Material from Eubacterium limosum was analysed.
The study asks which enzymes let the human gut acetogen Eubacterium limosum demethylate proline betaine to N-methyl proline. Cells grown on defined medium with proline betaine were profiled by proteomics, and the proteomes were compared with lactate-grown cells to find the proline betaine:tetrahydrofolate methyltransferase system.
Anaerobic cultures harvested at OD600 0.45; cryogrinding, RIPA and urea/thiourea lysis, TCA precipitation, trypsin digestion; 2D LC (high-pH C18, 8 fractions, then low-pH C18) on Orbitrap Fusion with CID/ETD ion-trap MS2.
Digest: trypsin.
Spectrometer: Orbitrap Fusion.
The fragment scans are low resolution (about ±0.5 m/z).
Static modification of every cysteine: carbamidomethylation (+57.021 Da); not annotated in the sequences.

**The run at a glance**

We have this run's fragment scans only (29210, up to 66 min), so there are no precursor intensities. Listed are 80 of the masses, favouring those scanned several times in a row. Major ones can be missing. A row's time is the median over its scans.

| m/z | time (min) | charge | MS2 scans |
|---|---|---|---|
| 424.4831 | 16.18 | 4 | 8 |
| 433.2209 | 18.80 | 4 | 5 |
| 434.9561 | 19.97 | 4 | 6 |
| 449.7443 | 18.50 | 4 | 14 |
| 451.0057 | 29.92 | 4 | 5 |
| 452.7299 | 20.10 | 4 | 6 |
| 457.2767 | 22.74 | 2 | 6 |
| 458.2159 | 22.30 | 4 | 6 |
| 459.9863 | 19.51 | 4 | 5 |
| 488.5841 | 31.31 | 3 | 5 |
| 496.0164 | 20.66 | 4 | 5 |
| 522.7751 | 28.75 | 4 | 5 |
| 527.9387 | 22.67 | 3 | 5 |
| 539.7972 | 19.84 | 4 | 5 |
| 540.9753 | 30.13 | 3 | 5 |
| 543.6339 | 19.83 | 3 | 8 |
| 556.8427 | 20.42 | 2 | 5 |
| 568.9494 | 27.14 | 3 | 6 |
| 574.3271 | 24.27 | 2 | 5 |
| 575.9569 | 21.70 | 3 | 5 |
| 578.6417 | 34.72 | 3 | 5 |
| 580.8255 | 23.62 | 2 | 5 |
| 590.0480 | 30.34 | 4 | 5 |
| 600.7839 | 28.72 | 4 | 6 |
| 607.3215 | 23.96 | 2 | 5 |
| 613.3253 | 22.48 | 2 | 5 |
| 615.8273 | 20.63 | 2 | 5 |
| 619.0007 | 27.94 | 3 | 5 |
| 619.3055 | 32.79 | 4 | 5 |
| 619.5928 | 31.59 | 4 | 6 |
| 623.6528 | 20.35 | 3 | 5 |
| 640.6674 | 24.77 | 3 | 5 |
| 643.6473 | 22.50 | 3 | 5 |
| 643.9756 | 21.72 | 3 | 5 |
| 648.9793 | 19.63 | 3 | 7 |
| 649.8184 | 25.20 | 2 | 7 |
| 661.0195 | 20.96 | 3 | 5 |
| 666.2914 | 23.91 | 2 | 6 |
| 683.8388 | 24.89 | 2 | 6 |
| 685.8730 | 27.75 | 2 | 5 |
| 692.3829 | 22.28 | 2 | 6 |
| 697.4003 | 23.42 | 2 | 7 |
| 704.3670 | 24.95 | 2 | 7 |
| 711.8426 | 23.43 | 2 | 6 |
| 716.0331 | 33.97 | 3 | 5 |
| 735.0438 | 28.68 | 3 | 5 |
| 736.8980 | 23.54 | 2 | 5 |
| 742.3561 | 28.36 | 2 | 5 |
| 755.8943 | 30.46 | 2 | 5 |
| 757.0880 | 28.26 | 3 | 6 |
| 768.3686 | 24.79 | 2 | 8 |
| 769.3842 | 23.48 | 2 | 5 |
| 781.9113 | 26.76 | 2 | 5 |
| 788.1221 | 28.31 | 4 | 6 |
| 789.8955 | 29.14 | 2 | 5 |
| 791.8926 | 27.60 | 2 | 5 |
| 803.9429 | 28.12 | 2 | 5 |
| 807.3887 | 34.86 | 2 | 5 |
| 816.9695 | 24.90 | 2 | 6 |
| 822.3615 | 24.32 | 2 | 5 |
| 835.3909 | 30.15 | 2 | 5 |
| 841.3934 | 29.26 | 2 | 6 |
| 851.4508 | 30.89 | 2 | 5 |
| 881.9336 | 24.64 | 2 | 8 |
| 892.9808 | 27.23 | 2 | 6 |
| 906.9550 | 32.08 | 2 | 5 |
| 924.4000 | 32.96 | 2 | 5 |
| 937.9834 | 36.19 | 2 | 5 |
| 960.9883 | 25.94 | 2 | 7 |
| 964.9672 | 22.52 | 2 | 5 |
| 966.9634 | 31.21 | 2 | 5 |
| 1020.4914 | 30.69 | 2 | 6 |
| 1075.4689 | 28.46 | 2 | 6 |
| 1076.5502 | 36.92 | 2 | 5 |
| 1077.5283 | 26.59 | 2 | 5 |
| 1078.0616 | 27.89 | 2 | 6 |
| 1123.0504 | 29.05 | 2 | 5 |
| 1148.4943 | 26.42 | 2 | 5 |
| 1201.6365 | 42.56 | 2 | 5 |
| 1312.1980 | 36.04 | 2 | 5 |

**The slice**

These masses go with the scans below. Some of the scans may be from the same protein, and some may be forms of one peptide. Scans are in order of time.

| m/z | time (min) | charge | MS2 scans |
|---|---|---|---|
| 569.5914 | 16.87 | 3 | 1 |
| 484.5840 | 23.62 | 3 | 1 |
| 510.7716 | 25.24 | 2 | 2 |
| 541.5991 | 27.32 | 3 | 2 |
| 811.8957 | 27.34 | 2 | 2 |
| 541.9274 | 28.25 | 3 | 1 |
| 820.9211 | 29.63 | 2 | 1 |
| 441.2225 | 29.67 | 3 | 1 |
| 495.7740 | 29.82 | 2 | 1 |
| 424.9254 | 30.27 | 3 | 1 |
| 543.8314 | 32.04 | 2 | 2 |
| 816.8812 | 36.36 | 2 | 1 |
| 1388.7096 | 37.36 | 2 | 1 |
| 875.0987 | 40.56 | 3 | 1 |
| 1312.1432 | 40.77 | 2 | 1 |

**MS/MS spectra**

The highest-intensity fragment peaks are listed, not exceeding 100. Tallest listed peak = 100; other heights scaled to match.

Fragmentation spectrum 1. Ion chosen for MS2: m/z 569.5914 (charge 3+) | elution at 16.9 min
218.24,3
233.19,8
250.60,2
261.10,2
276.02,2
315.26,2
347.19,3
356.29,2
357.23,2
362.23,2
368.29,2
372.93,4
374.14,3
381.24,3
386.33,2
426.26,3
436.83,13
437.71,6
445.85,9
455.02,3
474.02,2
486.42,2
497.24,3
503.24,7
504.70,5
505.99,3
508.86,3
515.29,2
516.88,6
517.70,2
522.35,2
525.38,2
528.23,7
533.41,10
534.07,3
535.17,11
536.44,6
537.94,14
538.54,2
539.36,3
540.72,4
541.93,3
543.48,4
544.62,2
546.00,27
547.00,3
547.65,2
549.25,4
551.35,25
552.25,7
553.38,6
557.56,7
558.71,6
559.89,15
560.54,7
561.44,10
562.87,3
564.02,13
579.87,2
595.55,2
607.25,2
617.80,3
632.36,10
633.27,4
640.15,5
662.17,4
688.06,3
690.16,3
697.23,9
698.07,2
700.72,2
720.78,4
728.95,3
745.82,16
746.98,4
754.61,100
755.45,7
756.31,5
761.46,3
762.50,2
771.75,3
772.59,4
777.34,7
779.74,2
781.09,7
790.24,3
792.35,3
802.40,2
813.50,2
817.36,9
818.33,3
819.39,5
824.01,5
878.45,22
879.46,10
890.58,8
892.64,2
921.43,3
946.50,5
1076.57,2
Assignment: AKDEEEDEEDLKEK (confidence 99%)
Peak identities: 315.26 (b3) | 436.83 (y7-18^2) | 445.85 (y7^2) | 546.00 (y13^3) | 564.02 (prec-18^3) | 632.36 (y5 or y10^2) | 697.23 (y11^2) | 754.61 (y12^2) | 761.46 (y6) | 817.36 (b7) | 890.58 (y7) | 946.50 (b8)

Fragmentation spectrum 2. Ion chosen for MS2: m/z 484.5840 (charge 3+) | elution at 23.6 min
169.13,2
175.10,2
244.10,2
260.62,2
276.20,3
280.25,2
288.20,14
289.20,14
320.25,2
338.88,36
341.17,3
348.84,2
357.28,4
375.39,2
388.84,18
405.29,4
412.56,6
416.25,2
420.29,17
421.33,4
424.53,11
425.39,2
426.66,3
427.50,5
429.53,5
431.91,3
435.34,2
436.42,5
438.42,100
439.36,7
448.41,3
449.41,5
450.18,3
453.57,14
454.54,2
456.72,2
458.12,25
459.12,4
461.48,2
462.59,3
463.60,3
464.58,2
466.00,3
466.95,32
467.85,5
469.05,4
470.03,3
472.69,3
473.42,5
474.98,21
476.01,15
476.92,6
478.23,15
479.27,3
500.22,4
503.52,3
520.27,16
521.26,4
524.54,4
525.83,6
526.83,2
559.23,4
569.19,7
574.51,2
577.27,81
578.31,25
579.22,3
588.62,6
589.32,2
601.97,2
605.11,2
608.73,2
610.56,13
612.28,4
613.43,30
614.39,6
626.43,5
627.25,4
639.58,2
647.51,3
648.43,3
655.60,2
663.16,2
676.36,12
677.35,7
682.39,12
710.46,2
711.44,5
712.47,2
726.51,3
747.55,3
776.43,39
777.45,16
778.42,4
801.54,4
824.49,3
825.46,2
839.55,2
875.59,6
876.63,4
Assignment: KEELLYVGDETR (confidence 99%)
Peak identities: 175.10 (y1) | 276.20 (y2) | 338.88 (y6^2) | 388.84 (b6^2) | 405.29 (y3) | 420.29 (y7^2) | 438.42 (b7^2) | 466.95 (b8^2) | 500.22 (b4) | 520.27 (y4) | 521.26 (y4+i) | 559.23 (y5-18) | 577.27 (y5) | 578.31 (y5+i) | 613.43 (b5) | 614.39 (b5+i) | 676.36 (y6) | 677.35 (y6+i) | 776.43 (b6) | 777.45 (b6+i) | 875.59 (b7) | 876.63 (b7+i)

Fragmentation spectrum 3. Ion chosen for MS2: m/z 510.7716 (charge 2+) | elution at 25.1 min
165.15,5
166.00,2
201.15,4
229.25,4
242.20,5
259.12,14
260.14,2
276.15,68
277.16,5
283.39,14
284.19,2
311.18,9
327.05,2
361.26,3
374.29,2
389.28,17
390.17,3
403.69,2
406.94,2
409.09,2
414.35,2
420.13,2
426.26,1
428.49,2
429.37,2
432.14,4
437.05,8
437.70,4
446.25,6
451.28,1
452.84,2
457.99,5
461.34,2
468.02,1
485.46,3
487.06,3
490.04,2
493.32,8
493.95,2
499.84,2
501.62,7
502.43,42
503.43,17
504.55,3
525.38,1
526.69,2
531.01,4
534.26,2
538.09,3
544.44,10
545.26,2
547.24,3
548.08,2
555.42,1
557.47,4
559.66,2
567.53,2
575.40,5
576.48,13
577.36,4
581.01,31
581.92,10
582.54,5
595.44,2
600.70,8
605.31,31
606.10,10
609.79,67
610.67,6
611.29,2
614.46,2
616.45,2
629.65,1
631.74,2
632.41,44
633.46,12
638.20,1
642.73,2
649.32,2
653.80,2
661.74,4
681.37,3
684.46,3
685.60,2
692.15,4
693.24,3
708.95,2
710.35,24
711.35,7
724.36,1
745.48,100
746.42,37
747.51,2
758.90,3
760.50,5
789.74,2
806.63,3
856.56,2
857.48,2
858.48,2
Assignment: FQLGEGIEK (confidence 98%)
Peak identities: 259.12 (b2-17 or y2-17) | 276.15 (y2 or b2) | 361.26 (a3) | 389.28 (b3 or y3) | 632.41 (y6) | 633.46 (y6+i) | 745.48 (y7) | 746.42 (y7+i)

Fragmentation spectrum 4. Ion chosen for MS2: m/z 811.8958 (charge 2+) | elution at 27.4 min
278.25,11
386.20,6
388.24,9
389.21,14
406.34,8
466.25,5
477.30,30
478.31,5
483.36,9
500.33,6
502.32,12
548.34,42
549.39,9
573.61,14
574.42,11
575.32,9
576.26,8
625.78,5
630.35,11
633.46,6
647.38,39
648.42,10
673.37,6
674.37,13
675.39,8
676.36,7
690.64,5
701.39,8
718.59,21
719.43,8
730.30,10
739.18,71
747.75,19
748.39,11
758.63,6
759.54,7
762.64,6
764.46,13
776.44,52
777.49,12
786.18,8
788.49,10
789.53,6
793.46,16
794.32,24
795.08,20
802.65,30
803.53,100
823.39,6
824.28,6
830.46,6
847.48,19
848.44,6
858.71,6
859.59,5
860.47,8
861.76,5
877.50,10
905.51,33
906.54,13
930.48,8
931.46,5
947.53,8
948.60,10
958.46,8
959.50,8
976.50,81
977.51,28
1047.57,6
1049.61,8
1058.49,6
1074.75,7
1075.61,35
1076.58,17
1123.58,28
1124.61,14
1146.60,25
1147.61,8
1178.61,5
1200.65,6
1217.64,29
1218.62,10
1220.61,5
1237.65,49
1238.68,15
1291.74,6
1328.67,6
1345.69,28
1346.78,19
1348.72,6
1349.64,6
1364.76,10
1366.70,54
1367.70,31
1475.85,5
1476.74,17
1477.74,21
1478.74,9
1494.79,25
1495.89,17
Assignment: KQENFAEEVAAQMK (confidence 99%)
Peak identities: 278.25 (y2) | 386.20 (b3) | 388.24 (y3-18) | 406.34 (y3) | 477.30 (y4) | 478.31 (y4+i) | 483.36 (b4-17) | 500.33 (b4) | 548.34 (y5) | 549.39 (y5+i) | 630.35 (b5-17 or y6-17) | 647.38 (y6 or b5) | 701.39 (b6-17) | 739.18 (b13^2 or y13-18^2) | 776.44 (y7) | 777.49 (y7+i) | 802.65 (prec-18^2) | 830.46 (b7-17) | 847.48 (b7) | 848.44 (b7+i) | 905.51 (y8) | 906.54 (y8+i) | 959.50 (b8-17 or y9-17) | 976.50 (y9) | 977.51 (y9+i) | 1047.57 (a9) | 1058.49 (b9-17) | 1075.61 (b9) | 1076.58 (b9+i) | 1123.58 (y10) | 1124.61 (y10+i) | 1146.60 (b10) | 1147.61 (b10+i) | 1200.65 (b11-17) | 1217.64 (b11) | 1218.62 (b11+i) | 1220.61 (y11-17) | 1237.65 (y11) | 1238.68 (y11+i) | 1328.67 (b12-17) | 1345.69 (b12) | 1346.78 (b12+i) | 1348.72 (y12-18) | 1366.70 (y12) | 1367.70 (y12+i) | 1476.74 (b13) | 1477.74 (y13-17) | 1478.74 (y13-17+i) | 1494.79 (y13) | 1495.89 (y13+i)

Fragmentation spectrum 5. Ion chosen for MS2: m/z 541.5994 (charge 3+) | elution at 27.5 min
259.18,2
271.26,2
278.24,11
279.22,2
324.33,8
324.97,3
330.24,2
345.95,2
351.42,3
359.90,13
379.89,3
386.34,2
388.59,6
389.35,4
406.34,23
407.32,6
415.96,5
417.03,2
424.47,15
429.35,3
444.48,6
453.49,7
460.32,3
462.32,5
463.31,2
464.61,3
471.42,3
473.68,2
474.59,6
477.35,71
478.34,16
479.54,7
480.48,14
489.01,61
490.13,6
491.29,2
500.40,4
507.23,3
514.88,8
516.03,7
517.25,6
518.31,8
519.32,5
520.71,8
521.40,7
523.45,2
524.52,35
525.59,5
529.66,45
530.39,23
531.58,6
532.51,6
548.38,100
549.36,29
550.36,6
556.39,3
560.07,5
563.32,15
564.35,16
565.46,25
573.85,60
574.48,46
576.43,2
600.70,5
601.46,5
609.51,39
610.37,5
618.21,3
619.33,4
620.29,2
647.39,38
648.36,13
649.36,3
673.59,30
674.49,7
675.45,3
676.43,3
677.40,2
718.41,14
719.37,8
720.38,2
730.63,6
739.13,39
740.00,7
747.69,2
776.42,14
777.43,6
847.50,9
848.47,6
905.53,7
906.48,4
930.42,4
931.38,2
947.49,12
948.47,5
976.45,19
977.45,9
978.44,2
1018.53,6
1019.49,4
The same neutral mass as scan 4, at another charge and at about the same time. Recurring here: scan 4's b4, b7, y2, y3, y4, y5, y7 and y8.
Assignment: KQENFAEEVAAQMK (confidence 99%)
Peak identities: 278.24 (y2) | 324.33 (b5^2 or y6^2) | 359.90 (b6^2) | 386.34 (b3) | 406.34 (y3) | 407.32 (y3+i) | 424.47 (b7^2) | 460.32 (y4-17) | 477.35 (y4) | 478.34 (y4+i) | 489.01 (y9^2 or b8^2) | 500.40 (b4) | 548.38 (y5) | 549.36 (y5+i) | 573.85 (b10^2) | 609.51 (b11^2) | 647.39 (y6 or b5) | 673.59 (b12^2) | 718.41 (b6) | 719.37 (b6+i) | 739.13 (b13^2) | 776.42 (y7) | 777.43 (y7+i) | 847.50 (b7) | 848.47 (b7+i) | 905.53 (y8) | 906.48 (y8+i) | 976.45 (b8 or y9)

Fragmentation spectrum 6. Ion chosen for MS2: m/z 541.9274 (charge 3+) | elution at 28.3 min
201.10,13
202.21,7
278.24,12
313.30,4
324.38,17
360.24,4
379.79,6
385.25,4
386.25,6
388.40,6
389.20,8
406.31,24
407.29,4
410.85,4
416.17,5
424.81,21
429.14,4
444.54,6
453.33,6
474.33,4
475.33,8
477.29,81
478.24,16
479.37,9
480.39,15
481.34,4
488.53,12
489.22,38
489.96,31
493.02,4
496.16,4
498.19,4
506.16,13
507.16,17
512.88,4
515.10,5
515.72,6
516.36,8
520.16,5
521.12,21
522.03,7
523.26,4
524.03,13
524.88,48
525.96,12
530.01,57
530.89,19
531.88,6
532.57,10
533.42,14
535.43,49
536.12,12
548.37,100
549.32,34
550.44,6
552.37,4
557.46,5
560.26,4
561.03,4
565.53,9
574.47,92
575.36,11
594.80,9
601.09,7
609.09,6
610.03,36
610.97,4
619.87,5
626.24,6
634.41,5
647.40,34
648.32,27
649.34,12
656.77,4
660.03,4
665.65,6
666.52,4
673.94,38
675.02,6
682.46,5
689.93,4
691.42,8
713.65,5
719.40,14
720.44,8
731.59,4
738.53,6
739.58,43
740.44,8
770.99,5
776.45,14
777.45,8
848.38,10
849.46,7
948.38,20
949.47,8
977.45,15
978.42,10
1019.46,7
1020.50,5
Compared with scan 4, this peptide measures about 0.98 Da heavier. The peaks in common include scan 4's b3, y2, y3, y4, y5 and y7.
Assignment: KQEN(+0.98)FAEEVAAQMK (confidence 95%)
Peak identities: 278.24 (y2) | 324.38 (y6^2) | 386.25 (b3) | 389.20 (y3-17 or y7^2) | 406.31 (y3) | 407.29 (y3+i) | 424.81 (b7^2) | 453.33 (y8^2) | 477.29 (y4) | 478.24 (y4+i) | 489.22 (b8^2 or y9^2) | 530.01 (b9-18^2) | 536.12 (prec-18^3) | 548.37 (y5) | 549.32 (y5+i) | 565.53 (b10-18^2) | 574.47 (b10^2) | 610.03 (b11^2) | 619.87 (y11^2) | 647.40 (y6) | 673.94 (b12^2) | 719.40 (b6) | 720.44 (b6+i) | 739.58 (b13^2) | 776.45 (y7) | 777.45 (y7+i) | 848.38 (b7) | 977.45 (b8) | 978.42 (b8+i)

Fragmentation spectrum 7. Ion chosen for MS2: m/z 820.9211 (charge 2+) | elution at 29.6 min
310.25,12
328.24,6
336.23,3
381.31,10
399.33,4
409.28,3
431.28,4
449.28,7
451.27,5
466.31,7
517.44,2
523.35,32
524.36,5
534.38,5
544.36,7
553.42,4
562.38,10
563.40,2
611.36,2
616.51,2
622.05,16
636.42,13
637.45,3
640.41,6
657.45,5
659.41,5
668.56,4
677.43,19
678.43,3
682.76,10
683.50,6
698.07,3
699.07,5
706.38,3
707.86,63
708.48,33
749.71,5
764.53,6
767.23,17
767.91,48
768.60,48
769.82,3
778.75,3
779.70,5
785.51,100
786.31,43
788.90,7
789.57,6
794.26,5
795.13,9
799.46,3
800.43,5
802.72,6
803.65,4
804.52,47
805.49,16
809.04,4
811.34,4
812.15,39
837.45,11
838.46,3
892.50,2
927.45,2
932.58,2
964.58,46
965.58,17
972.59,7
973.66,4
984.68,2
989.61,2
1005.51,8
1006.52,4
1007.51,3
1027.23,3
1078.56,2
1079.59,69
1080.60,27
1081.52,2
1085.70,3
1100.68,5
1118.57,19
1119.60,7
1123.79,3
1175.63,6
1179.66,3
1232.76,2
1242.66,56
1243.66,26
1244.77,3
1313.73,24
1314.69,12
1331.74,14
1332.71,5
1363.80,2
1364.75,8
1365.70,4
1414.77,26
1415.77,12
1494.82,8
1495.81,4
Assignment: LITAYDCPALGGVYK (confidence 99%)
Peak identities: 310.25 (y2 or b3-18) | 328.24 (b3) | 381.31 (b4-18) | 399.33 (b4) | 409.28 (y3) | 449.28 (y4-17) | 466.31 (y4) | 523.35 (y5) | 524.36 (y5+i) | 534.38 (a5) | 544.36 (b5-18) | 562.38 (b5) | 563.40 (b5+i) | 622.05 (y11^2) | 636.42 (y6) | 637.45 (y6+i) | 659.41 (b6-18) | 677.43 (b6) | 678.43 (b6+i) | 707.86 (y13^2) | 804.52 (y8) | 805.49 (y8+i) | 812.15 (prec-18^2) | 837.45 (b7) | 838.46 (b7+i) | 964.58 (y9) | 965.58 (y9+i) | 1005.51 (b9) | 1006.52 (b9+i) | 1079.59 (y10) | 1080.60 (y10+i) | 1100.68 (b10-18) | 1118.57 (b10) | 1119.60 (b10+i) | 1175.63 (b11) | 1232.76 (b12) | 1242.66 (y11) | 1243.66 (y11+i) | 1313.73 (y12) | 1314.69 (y12+i) | 1331.74 (b13) | 1332.71 (b13+i) | 1414.77 (y13) | 1415.77 (y13+i) | 1494.82 (b14) | 1495.81 (b14+i)

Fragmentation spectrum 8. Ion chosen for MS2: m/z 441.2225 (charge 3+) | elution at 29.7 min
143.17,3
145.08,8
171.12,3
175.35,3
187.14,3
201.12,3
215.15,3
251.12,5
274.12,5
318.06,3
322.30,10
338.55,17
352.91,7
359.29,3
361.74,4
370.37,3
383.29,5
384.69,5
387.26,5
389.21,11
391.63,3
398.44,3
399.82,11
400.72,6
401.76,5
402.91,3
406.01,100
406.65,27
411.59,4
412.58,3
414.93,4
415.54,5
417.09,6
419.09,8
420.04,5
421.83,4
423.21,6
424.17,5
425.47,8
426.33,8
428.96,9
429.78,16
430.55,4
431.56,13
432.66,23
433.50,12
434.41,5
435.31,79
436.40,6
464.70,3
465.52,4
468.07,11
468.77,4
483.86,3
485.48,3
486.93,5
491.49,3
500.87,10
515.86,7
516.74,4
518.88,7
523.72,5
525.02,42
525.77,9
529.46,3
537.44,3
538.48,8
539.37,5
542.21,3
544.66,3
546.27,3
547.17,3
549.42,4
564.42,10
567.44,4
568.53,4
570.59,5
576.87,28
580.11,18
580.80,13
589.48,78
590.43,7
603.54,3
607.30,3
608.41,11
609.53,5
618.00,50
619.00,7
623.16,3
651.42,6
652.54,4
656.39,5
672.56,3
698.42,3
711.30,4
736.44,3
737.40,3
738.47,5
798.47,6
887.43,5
Assignment: SGELHFSELFR (confidence 99%)
Peak identities: 145.08 (b2) | 175.35 (y1) | 274.12 (b3) | 322.30 (y2) | 387.26 (b4) | 399.82 (y6^2) | 435.31 (y3) | 436.40 (y3+i) | 500.87 (b9^2) | 525.02 (y8^2) | 564.42 (y4) | 589.48 (y9^2) | 618.00 (y10^2) | 651.42 (y5) | 798.47 (y6) | 887.43 (b8)

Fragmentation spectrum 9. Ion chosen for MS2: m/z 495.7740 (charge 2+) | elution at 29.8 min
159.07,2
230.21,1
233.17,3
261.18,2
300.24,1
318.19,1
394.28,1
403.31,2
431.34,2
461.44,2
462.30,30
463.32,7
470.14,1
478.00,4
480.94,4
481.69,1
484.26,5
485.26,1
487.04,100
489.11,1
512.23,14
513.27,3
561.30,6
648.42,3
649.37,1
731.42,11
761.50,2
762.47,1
Assignment: QTLWPAFK (confidence 99%)
Peak identities: 462.30 (y4) | 463.32 (y4+i) | 487.04 (prec-18^2) | 512.23 (b4-17) | 513.27 (b4-17+i) | 648.42 (y5) | 649.37 (y5+i) | 761.50 (y6) | 762.47 (y6+i)

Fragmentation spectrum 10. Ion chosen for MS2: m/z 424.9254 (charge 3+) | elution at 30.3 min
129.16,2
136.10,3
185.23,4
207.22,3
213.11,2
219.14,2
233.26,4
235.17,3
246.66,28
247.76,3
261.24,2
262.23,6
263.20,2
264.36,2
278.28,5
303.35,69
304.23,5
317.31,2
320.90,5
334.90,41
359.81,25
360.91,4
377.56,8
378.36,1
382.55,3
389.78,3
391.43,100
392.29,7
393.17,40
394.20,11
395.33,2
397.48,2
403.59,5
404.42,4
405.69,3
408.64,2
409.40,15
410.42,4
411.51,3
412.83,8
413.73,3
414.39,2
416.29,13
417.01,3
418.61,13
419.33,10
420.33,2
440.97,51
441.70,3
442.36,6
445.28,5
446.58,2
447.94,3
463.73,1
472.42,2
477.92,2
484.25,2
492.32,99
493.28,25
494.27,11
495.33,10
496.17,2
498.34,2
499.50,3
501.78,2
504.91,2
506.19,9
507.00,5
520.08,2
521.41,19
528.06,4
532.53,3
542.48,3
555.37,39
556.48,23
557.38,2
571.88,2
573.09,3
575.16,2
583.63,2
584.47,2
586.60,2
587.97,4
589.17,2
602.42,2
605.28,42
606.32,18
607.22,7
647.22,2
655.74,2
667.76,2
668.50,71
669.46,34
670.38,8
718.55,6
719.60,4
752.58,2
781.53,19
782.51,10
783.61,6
Assignment: KLEALLIVMDK (confidence 99%)
Peak identities: 246.66 (y4^2) | 262.23 (y2) | 303.35 (y5^2) | 334.90 (b6^2) | 359.81 (y6^2) | 391.43 (b7^2) | 393.17 (y3) | 394.20 (y3+i) | 416.29 (y7^2) | 419.33 (prec-18^3) | 440.97 (b8^2) | 442.36 (b4) | 492.32 (y4) | 493.28 (y4+i) | 506.19 (b9^2) | 555.37 (b5) | 605.28 (y5) | 606.32 (y5+i) | 668.50 (b6) | 669.46 (b6+i) | 781.53 (b7) | 782.51 (b7+i)

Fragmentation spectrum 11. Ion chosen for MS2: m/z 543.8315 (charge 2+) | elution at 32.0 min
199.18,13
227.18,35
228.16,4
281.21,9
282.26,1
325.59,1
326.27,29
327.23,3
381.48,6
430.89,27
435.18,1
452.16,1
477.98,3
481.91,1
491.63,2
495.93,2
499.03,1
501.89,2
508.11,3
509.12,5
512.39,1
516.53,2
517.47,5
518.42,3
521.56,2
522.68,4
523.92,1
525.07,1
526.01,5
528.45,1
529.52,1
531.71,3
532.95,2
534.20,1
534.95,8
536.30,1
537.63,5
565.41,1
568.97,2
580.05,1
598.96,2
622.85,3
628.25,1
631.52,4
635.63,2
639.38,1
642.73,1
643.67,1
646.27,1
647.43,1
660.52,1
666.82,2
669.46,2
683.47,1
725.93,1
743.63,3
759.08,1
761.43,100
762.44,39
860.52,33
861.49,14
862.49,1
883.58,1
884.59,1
Assignment: LLVPVFVDGK (confidence 99%)
Peak identities: 199.18 (a2) | 227.18 (b2) | 326.27 (b3) | 381.48 (y7^2) | 430.89 (y8^2) | 534.95 (prec-18^2) | 761.43 (y7) | 762.44 (y7+i) | 860.52 (y8) | 861.49 (y8+i)

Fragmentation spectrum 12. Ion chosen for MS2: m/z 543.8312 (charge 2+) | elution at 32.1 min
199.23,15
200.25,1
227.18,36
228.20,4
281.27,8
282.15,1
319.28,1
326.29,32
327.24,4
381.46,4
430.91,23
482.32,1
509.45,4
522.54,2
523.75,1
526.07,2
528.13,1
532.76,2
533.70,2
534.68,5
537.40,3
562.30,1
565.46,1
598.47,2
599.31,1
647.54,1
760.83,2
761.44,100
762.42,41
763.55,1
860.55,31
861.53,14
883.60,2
The same precursor as scan 11 and at about the same time. Shared peaks include scan 11's b2, b3, y7, y7^2, y8 and y8^2.
Assignment: LLVPVFVDGK (confidence 99%)
Peak identities: 199.23 (a2) | 227.18 (b2) | 326.29 (b3) | 381.46 (y7^2) | 430.91 (y8^2) | 761.44 (y7) | 762.42 (y7+i) | 860.55 (y8) | 861.53 (y8+i) | 883.60 (b8)

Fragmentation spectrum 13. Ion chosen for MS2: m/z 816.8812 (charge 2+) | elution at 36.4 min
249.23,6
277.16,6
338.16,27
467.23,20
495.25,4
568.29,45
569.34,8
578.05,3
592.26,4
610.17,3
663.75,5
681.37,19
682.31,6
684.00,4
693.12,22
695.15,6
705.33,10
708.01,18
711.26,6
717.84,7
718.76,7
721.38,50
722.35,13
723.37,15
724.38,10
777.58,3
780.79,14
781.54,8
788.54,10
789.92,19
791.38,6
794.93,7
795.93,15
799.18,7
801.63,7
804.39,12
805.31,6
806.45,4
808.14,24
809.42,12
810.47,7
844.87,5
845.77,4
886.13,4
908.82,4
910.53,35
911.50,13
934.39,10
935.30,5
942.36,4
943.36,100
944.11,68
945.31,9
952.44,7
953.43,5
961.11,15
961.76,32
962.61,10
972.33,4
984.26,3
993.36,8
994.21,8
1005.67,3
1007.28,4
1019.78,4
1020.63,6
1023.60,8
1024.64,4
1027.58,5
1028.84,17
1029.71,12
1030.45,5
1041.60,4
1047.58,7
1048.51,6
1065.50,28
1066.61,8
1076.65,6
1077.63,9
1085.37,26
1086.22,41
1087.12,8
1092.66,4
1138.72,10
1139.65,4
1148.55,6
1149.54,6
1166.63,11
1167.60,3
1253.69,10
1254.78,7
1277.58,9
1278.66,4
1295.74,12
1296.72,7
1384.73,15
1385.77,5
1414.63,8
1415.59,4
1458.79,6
Assignment: TFMDDLTQITEYR (confidence 99%)
Peak identities: 249.23 (b2) | 338.16 (y2) | 467.23 (y3) | 495.25 (b4) | 568.29 (y4) | 569.34 (y4+i) | 592.26 (b5-18) | 610.17 (b5) | 681.37 (y5) | 682.31 (y5+i) | 693.12 (y11^2) | 705.33 (b6-18) | 723.37 (b6) | 791.38 (y6-18) | 808.14 (prec-18^2) | 809.42 (y6) | 810.47 (y6+i) | 910.53 (y7) | 911.50 (y7+i) | 934.39 (b8-18) | 952.44 (b8) | 1023.60 (y8) | 1024.64 (y8+i) | 1047.58 (b9-18) | 1065.50 (b9) | 1066.61 (b9+i) | 1138.72 (y9) | 1139.65 (y9+i) | 1148.55 (b10-18) | 1149.54 (b10-17) | 1166.63 (b10) | 1167.60 (b10+i) | 1253.69 (y10) | 1254.78 (y10+i) | 1277.58 (b11-18) | 1295.74 (b11) | 1296.72 (b11+i) | 1384.73 (y11) | 1385.77 (y11+i) | 1458.79 (b12)

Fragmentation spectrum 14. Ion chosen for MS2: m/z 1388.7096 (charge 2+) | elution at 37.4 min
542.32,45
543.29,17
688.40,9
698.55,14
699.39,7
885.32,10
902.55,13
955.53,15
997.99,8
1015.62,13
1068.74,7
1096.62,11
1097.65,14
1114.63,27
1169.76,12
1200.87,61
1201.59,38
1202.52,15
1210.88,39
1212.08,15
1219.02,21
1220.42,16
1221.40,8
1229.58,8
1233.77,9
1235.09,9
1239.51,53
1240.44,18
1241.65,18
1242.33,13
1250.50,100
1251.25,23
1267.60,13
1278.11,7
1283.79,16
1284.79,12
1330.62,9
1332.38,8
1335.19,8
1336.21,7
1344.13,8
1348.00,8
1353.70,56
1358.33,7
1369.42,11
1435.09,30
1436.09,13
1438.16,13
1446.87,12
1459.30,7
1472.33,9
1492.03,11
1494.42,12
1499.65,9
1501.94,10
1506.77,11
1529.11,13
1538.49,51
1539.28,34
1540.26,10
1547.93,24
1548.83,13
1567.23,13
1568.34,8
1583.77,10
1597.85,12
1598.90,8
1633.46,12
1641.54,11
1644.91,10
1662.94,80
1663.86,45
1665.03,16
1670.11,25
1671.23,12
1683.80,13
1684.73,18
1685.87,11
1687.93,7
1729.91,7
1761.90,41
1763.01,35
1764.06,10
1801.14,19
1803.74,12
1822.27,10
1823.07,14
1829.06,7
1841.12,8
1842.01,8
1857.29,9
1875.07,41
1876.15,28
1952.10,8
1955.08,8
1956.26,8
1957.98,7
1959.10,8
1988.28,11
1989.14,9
Assignment: YNPQNATLLVDTYNTLEQGVPNAIK (confidence 99%)
Peak identities: 542.32 (y5) | 543.29 (y5+i) | 688.40 (b6) | 698.55 (y7) | 699.39 (y7+i) | 885.32 (b8-17) | 902.55 (b8) | 955.53 (y9) | 1015.62 (b9) | 1068.74 (y10) | 1096.62 (b10-18) | 1097.65 (b10-17) | 1114.63 (b10) | 1169.76 (y11) | 1201.59 (y22^2 or a11) | 1229.58 (b11) | 1250.50 (y23^2) | 1283.79 (y12) | 1284.79 (y12+i) | 1330.62 (b12) | 1446.87 (y13) | 1547.93 (y14) | 1548.83 (y14+i) | 1644.91 (y15-18) | 1662.94 (y15) | 1663.86 (y15+i) | 1761.90 (y16) | 1763.01 (y16+i) | 1875.07 (y17) | 1876.15 (y17+i) | 1988.28 (y18) | 1989.14 (y18+i)

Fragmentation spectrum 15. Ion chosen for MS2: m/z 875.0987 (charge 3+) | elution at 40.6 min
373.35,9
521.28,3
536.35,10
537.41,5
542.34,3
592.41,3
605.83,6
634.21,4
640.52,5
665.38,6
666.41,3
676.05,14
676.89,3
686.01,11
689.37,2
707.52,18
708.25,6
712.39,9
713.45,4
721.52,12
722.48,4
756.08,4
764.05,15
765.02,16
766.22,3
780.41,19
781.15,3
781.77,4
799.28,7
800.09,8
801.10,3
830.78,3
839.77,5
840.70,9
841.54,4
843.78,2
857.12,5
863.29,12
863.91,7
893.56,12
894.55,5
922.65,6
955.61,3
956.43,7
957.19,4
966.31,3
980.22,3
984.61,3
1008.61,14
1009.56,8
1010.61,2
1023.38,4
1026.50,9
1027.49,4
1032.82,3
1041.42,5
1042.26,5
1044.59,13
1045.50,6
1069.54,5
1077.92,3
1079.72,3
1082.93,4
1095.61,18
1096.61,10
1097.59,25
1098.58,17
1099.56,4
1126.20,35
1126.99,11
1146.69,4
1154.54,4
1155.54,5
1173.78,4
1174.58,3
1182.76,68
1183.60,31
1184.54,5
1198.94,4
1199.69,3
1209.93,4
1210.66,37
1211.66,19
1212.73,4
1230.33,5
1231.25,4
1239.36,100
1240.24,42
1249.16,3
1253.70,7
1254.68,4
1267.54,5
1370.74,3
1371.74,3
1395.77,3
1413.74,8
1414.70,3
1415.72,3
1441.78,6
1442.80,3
Assignment: LLDEAGLQDAAICASSDLDEYLIK (confidence 99%)
Peak identities: 373.35 (y3) | 536.35 (y4) | 542.34 (b5) | 605.83 (b12^2) | 665.38 (y5) | 666.41 (y5+i) | 686.01 (b13^2) | 707.52 (y12^2) | 712.39 (b7) | 713.45 (b7+i) | 721.52 (b14^2) | 764.05 (y13^2) | 765.02 (b15^2) | 780.41 (y6) | 893.56 (y7) | 894.55 (y7+i) | 955.61 (b9) | 1008.61 (y8) | 1026.50 (b10) | 1027.49 (b10+i) | 1044.59 (b20^2) | 1095.61 (y9) | 1096.61 (y9+i) | 1097.59 (b11) | 1098.58 (b11+i) | 1126.20 (b21^2) | 1182.76 (b22^2 or y10) | 1210.66 (b12) | 1211.66 (b12+i) | 1239.36 (b23^2) | 1253.70 (y11) | 1254.68 (y11+i) | 1370.74 (b13) | 1371.74 (b13+i) | 1413.74 (y12) | 1414.70 (y12+i) | 1441.78 (b14) | 1442.80 (b14+i)

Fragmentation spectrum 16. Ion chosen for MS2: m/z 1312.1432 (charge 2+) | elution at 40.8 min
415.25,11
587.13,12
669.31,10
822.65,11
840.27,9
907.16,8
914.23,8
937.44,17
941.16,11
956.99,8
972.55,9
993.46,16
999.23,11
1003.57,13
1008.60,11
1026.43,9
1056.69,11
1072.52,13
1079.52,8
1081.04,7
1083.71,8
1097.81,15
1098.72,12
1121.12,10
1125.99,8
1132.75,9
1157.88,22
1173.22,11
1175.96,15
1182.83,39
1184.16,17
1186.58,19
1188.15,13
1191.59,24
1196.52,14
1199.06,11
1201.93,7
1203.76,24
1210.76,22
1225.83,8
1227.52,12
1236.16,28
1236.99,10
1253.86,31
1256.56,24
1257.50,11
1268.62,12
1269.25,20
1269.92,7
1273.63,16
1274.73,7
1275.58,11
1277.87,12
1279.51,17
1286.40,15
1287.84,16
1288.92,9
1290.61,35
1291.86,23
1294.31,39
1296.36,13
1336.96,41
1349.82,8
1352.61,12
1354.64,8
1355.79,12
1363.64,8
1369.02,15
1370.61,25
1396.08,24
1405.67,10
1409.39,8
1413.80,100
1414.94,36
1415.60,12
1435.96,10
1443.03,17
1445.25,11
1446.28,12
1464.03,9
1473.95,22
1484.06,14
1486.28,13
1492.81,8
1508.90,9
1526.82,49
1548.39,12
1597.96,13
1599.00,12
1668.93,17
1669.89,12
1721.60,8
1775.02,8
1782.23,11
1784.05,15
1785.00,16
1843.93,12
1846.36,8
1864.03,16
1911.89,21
Same neutral mass as scan 15, in a different charge state and at about the same time. The peaks in common include scan 15's b10, b11, b12, b13, y11 and y12.
Assignment: LLDEAGLQDAAICASSDLDEYLIK (confidence 90%)
Peak identities: 822.65 (b8-18) | 937.44 (b9-18) | 1008.60 (y8 or b10-18) | 1026.43 (b10) | 1079.52 (b11-18) | 1097.81 (b11) | 1098.72 (b11+i) | 1182.83 (y10) | 1210.76 (b12) | 1253.86 (y11) | 1370.61 (b13) | 1413.80 (y12) | 1414.94 (y12+i) | 1526.82 (y13) | 1597.96 (y14) | 1599.00 (y14+i) | 1668.93 (y15) | 1669.89 (y15+i) | 1784.05 (y16) | 1785.00 (y16+i) | 1843.93 (b18) | 1911.89 (y17)

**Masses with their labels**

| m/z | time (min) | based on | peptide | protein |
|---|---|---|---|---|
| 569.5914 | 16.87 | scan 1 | AKDEEEDEEDLKEK | scpA |
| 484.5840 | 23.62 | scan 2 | KEELLYVGDETR | HAD-IA family hydrolase (A0AAC9W2A1) |
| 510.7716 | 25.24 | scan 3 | FQLGEGIEK | tsf |
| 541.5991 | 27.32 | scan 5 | KQENFAEEVAAQMK | tsf |
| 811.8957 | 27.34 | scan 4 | KQENFAEEVAAQMK | tsf |
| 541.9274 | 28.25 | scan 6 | KQEN(+0.98)FAEEVAAQMK | tsf |
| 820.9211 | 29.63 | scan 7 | LITAYDCPALGGVYK | Nicotinate phosphoribosyltransferase (A0ABT5UT06) |
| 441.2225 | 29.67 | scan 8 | SGELHFSELFR | scpA |
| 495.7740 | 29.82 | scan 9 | QTLWPAFK | Nicotinate phosphoribosyltransferase (A0ABT5UT06) |
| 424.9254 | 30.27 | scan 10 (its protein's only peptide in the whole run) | KLEALLIVMDK | hslV (rests on one peptide) |
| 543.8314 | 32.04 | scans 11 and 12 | LLVPVFVDGK | Nicotinate phosphoribosyltransferase (A0ABT5UT06) |
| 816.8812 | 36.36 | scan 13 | TFMDDLTQITEYR | HAD-IA family hydrolase (A0AAC9W2A1) |
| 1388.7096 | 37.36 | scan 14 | YNPQNATLLVDTYNTLEQGVPNAIK | Nicotinate phosphoribosyltransferase (A0ABT5UT06) |
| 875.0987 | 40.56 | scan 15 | LLDEAGLQDAAICASSDLDEYLIK | Nicotinate phosphoribosyltransferase (A0ABT5UT06) |
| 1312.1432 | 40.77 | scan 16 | LLDEAGLQDAAICASSDLDEYLIK | Nicotinate phosphoribosyltransferase (A0ABT5UT06) |

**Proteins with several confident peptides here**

- Scans 1 and 8: 2 peptides of Segregation and condensation protein A (scpA, A0AAC9QWU6). These scans cover residues 78-91 and 190-200 of its 243 residues.
- Scans 2 and 13: 2 peptides of HAD-IA family hydrolase (B2M23_04810, A0AAC9W2A1). These scans cover residues 91-103 and 153-164 of its 212 residues.
- Scans 3, 4, 5 and 6: 2 peptides of Elongation factor Ts (tsf, A0AAC9QXP3). These scans cover residues 191-213 of its 213 residues.
- Scans 7, 9, 11, 12, 14, 15 and 16: 5 peptides of Nicotinate phosphoribosyltransferase (PTZ04_17295, A0ABT5UT06). These scans cover residues 222-246, 280-303, 321-335, 413-422 and 442-449 of its 477 residues.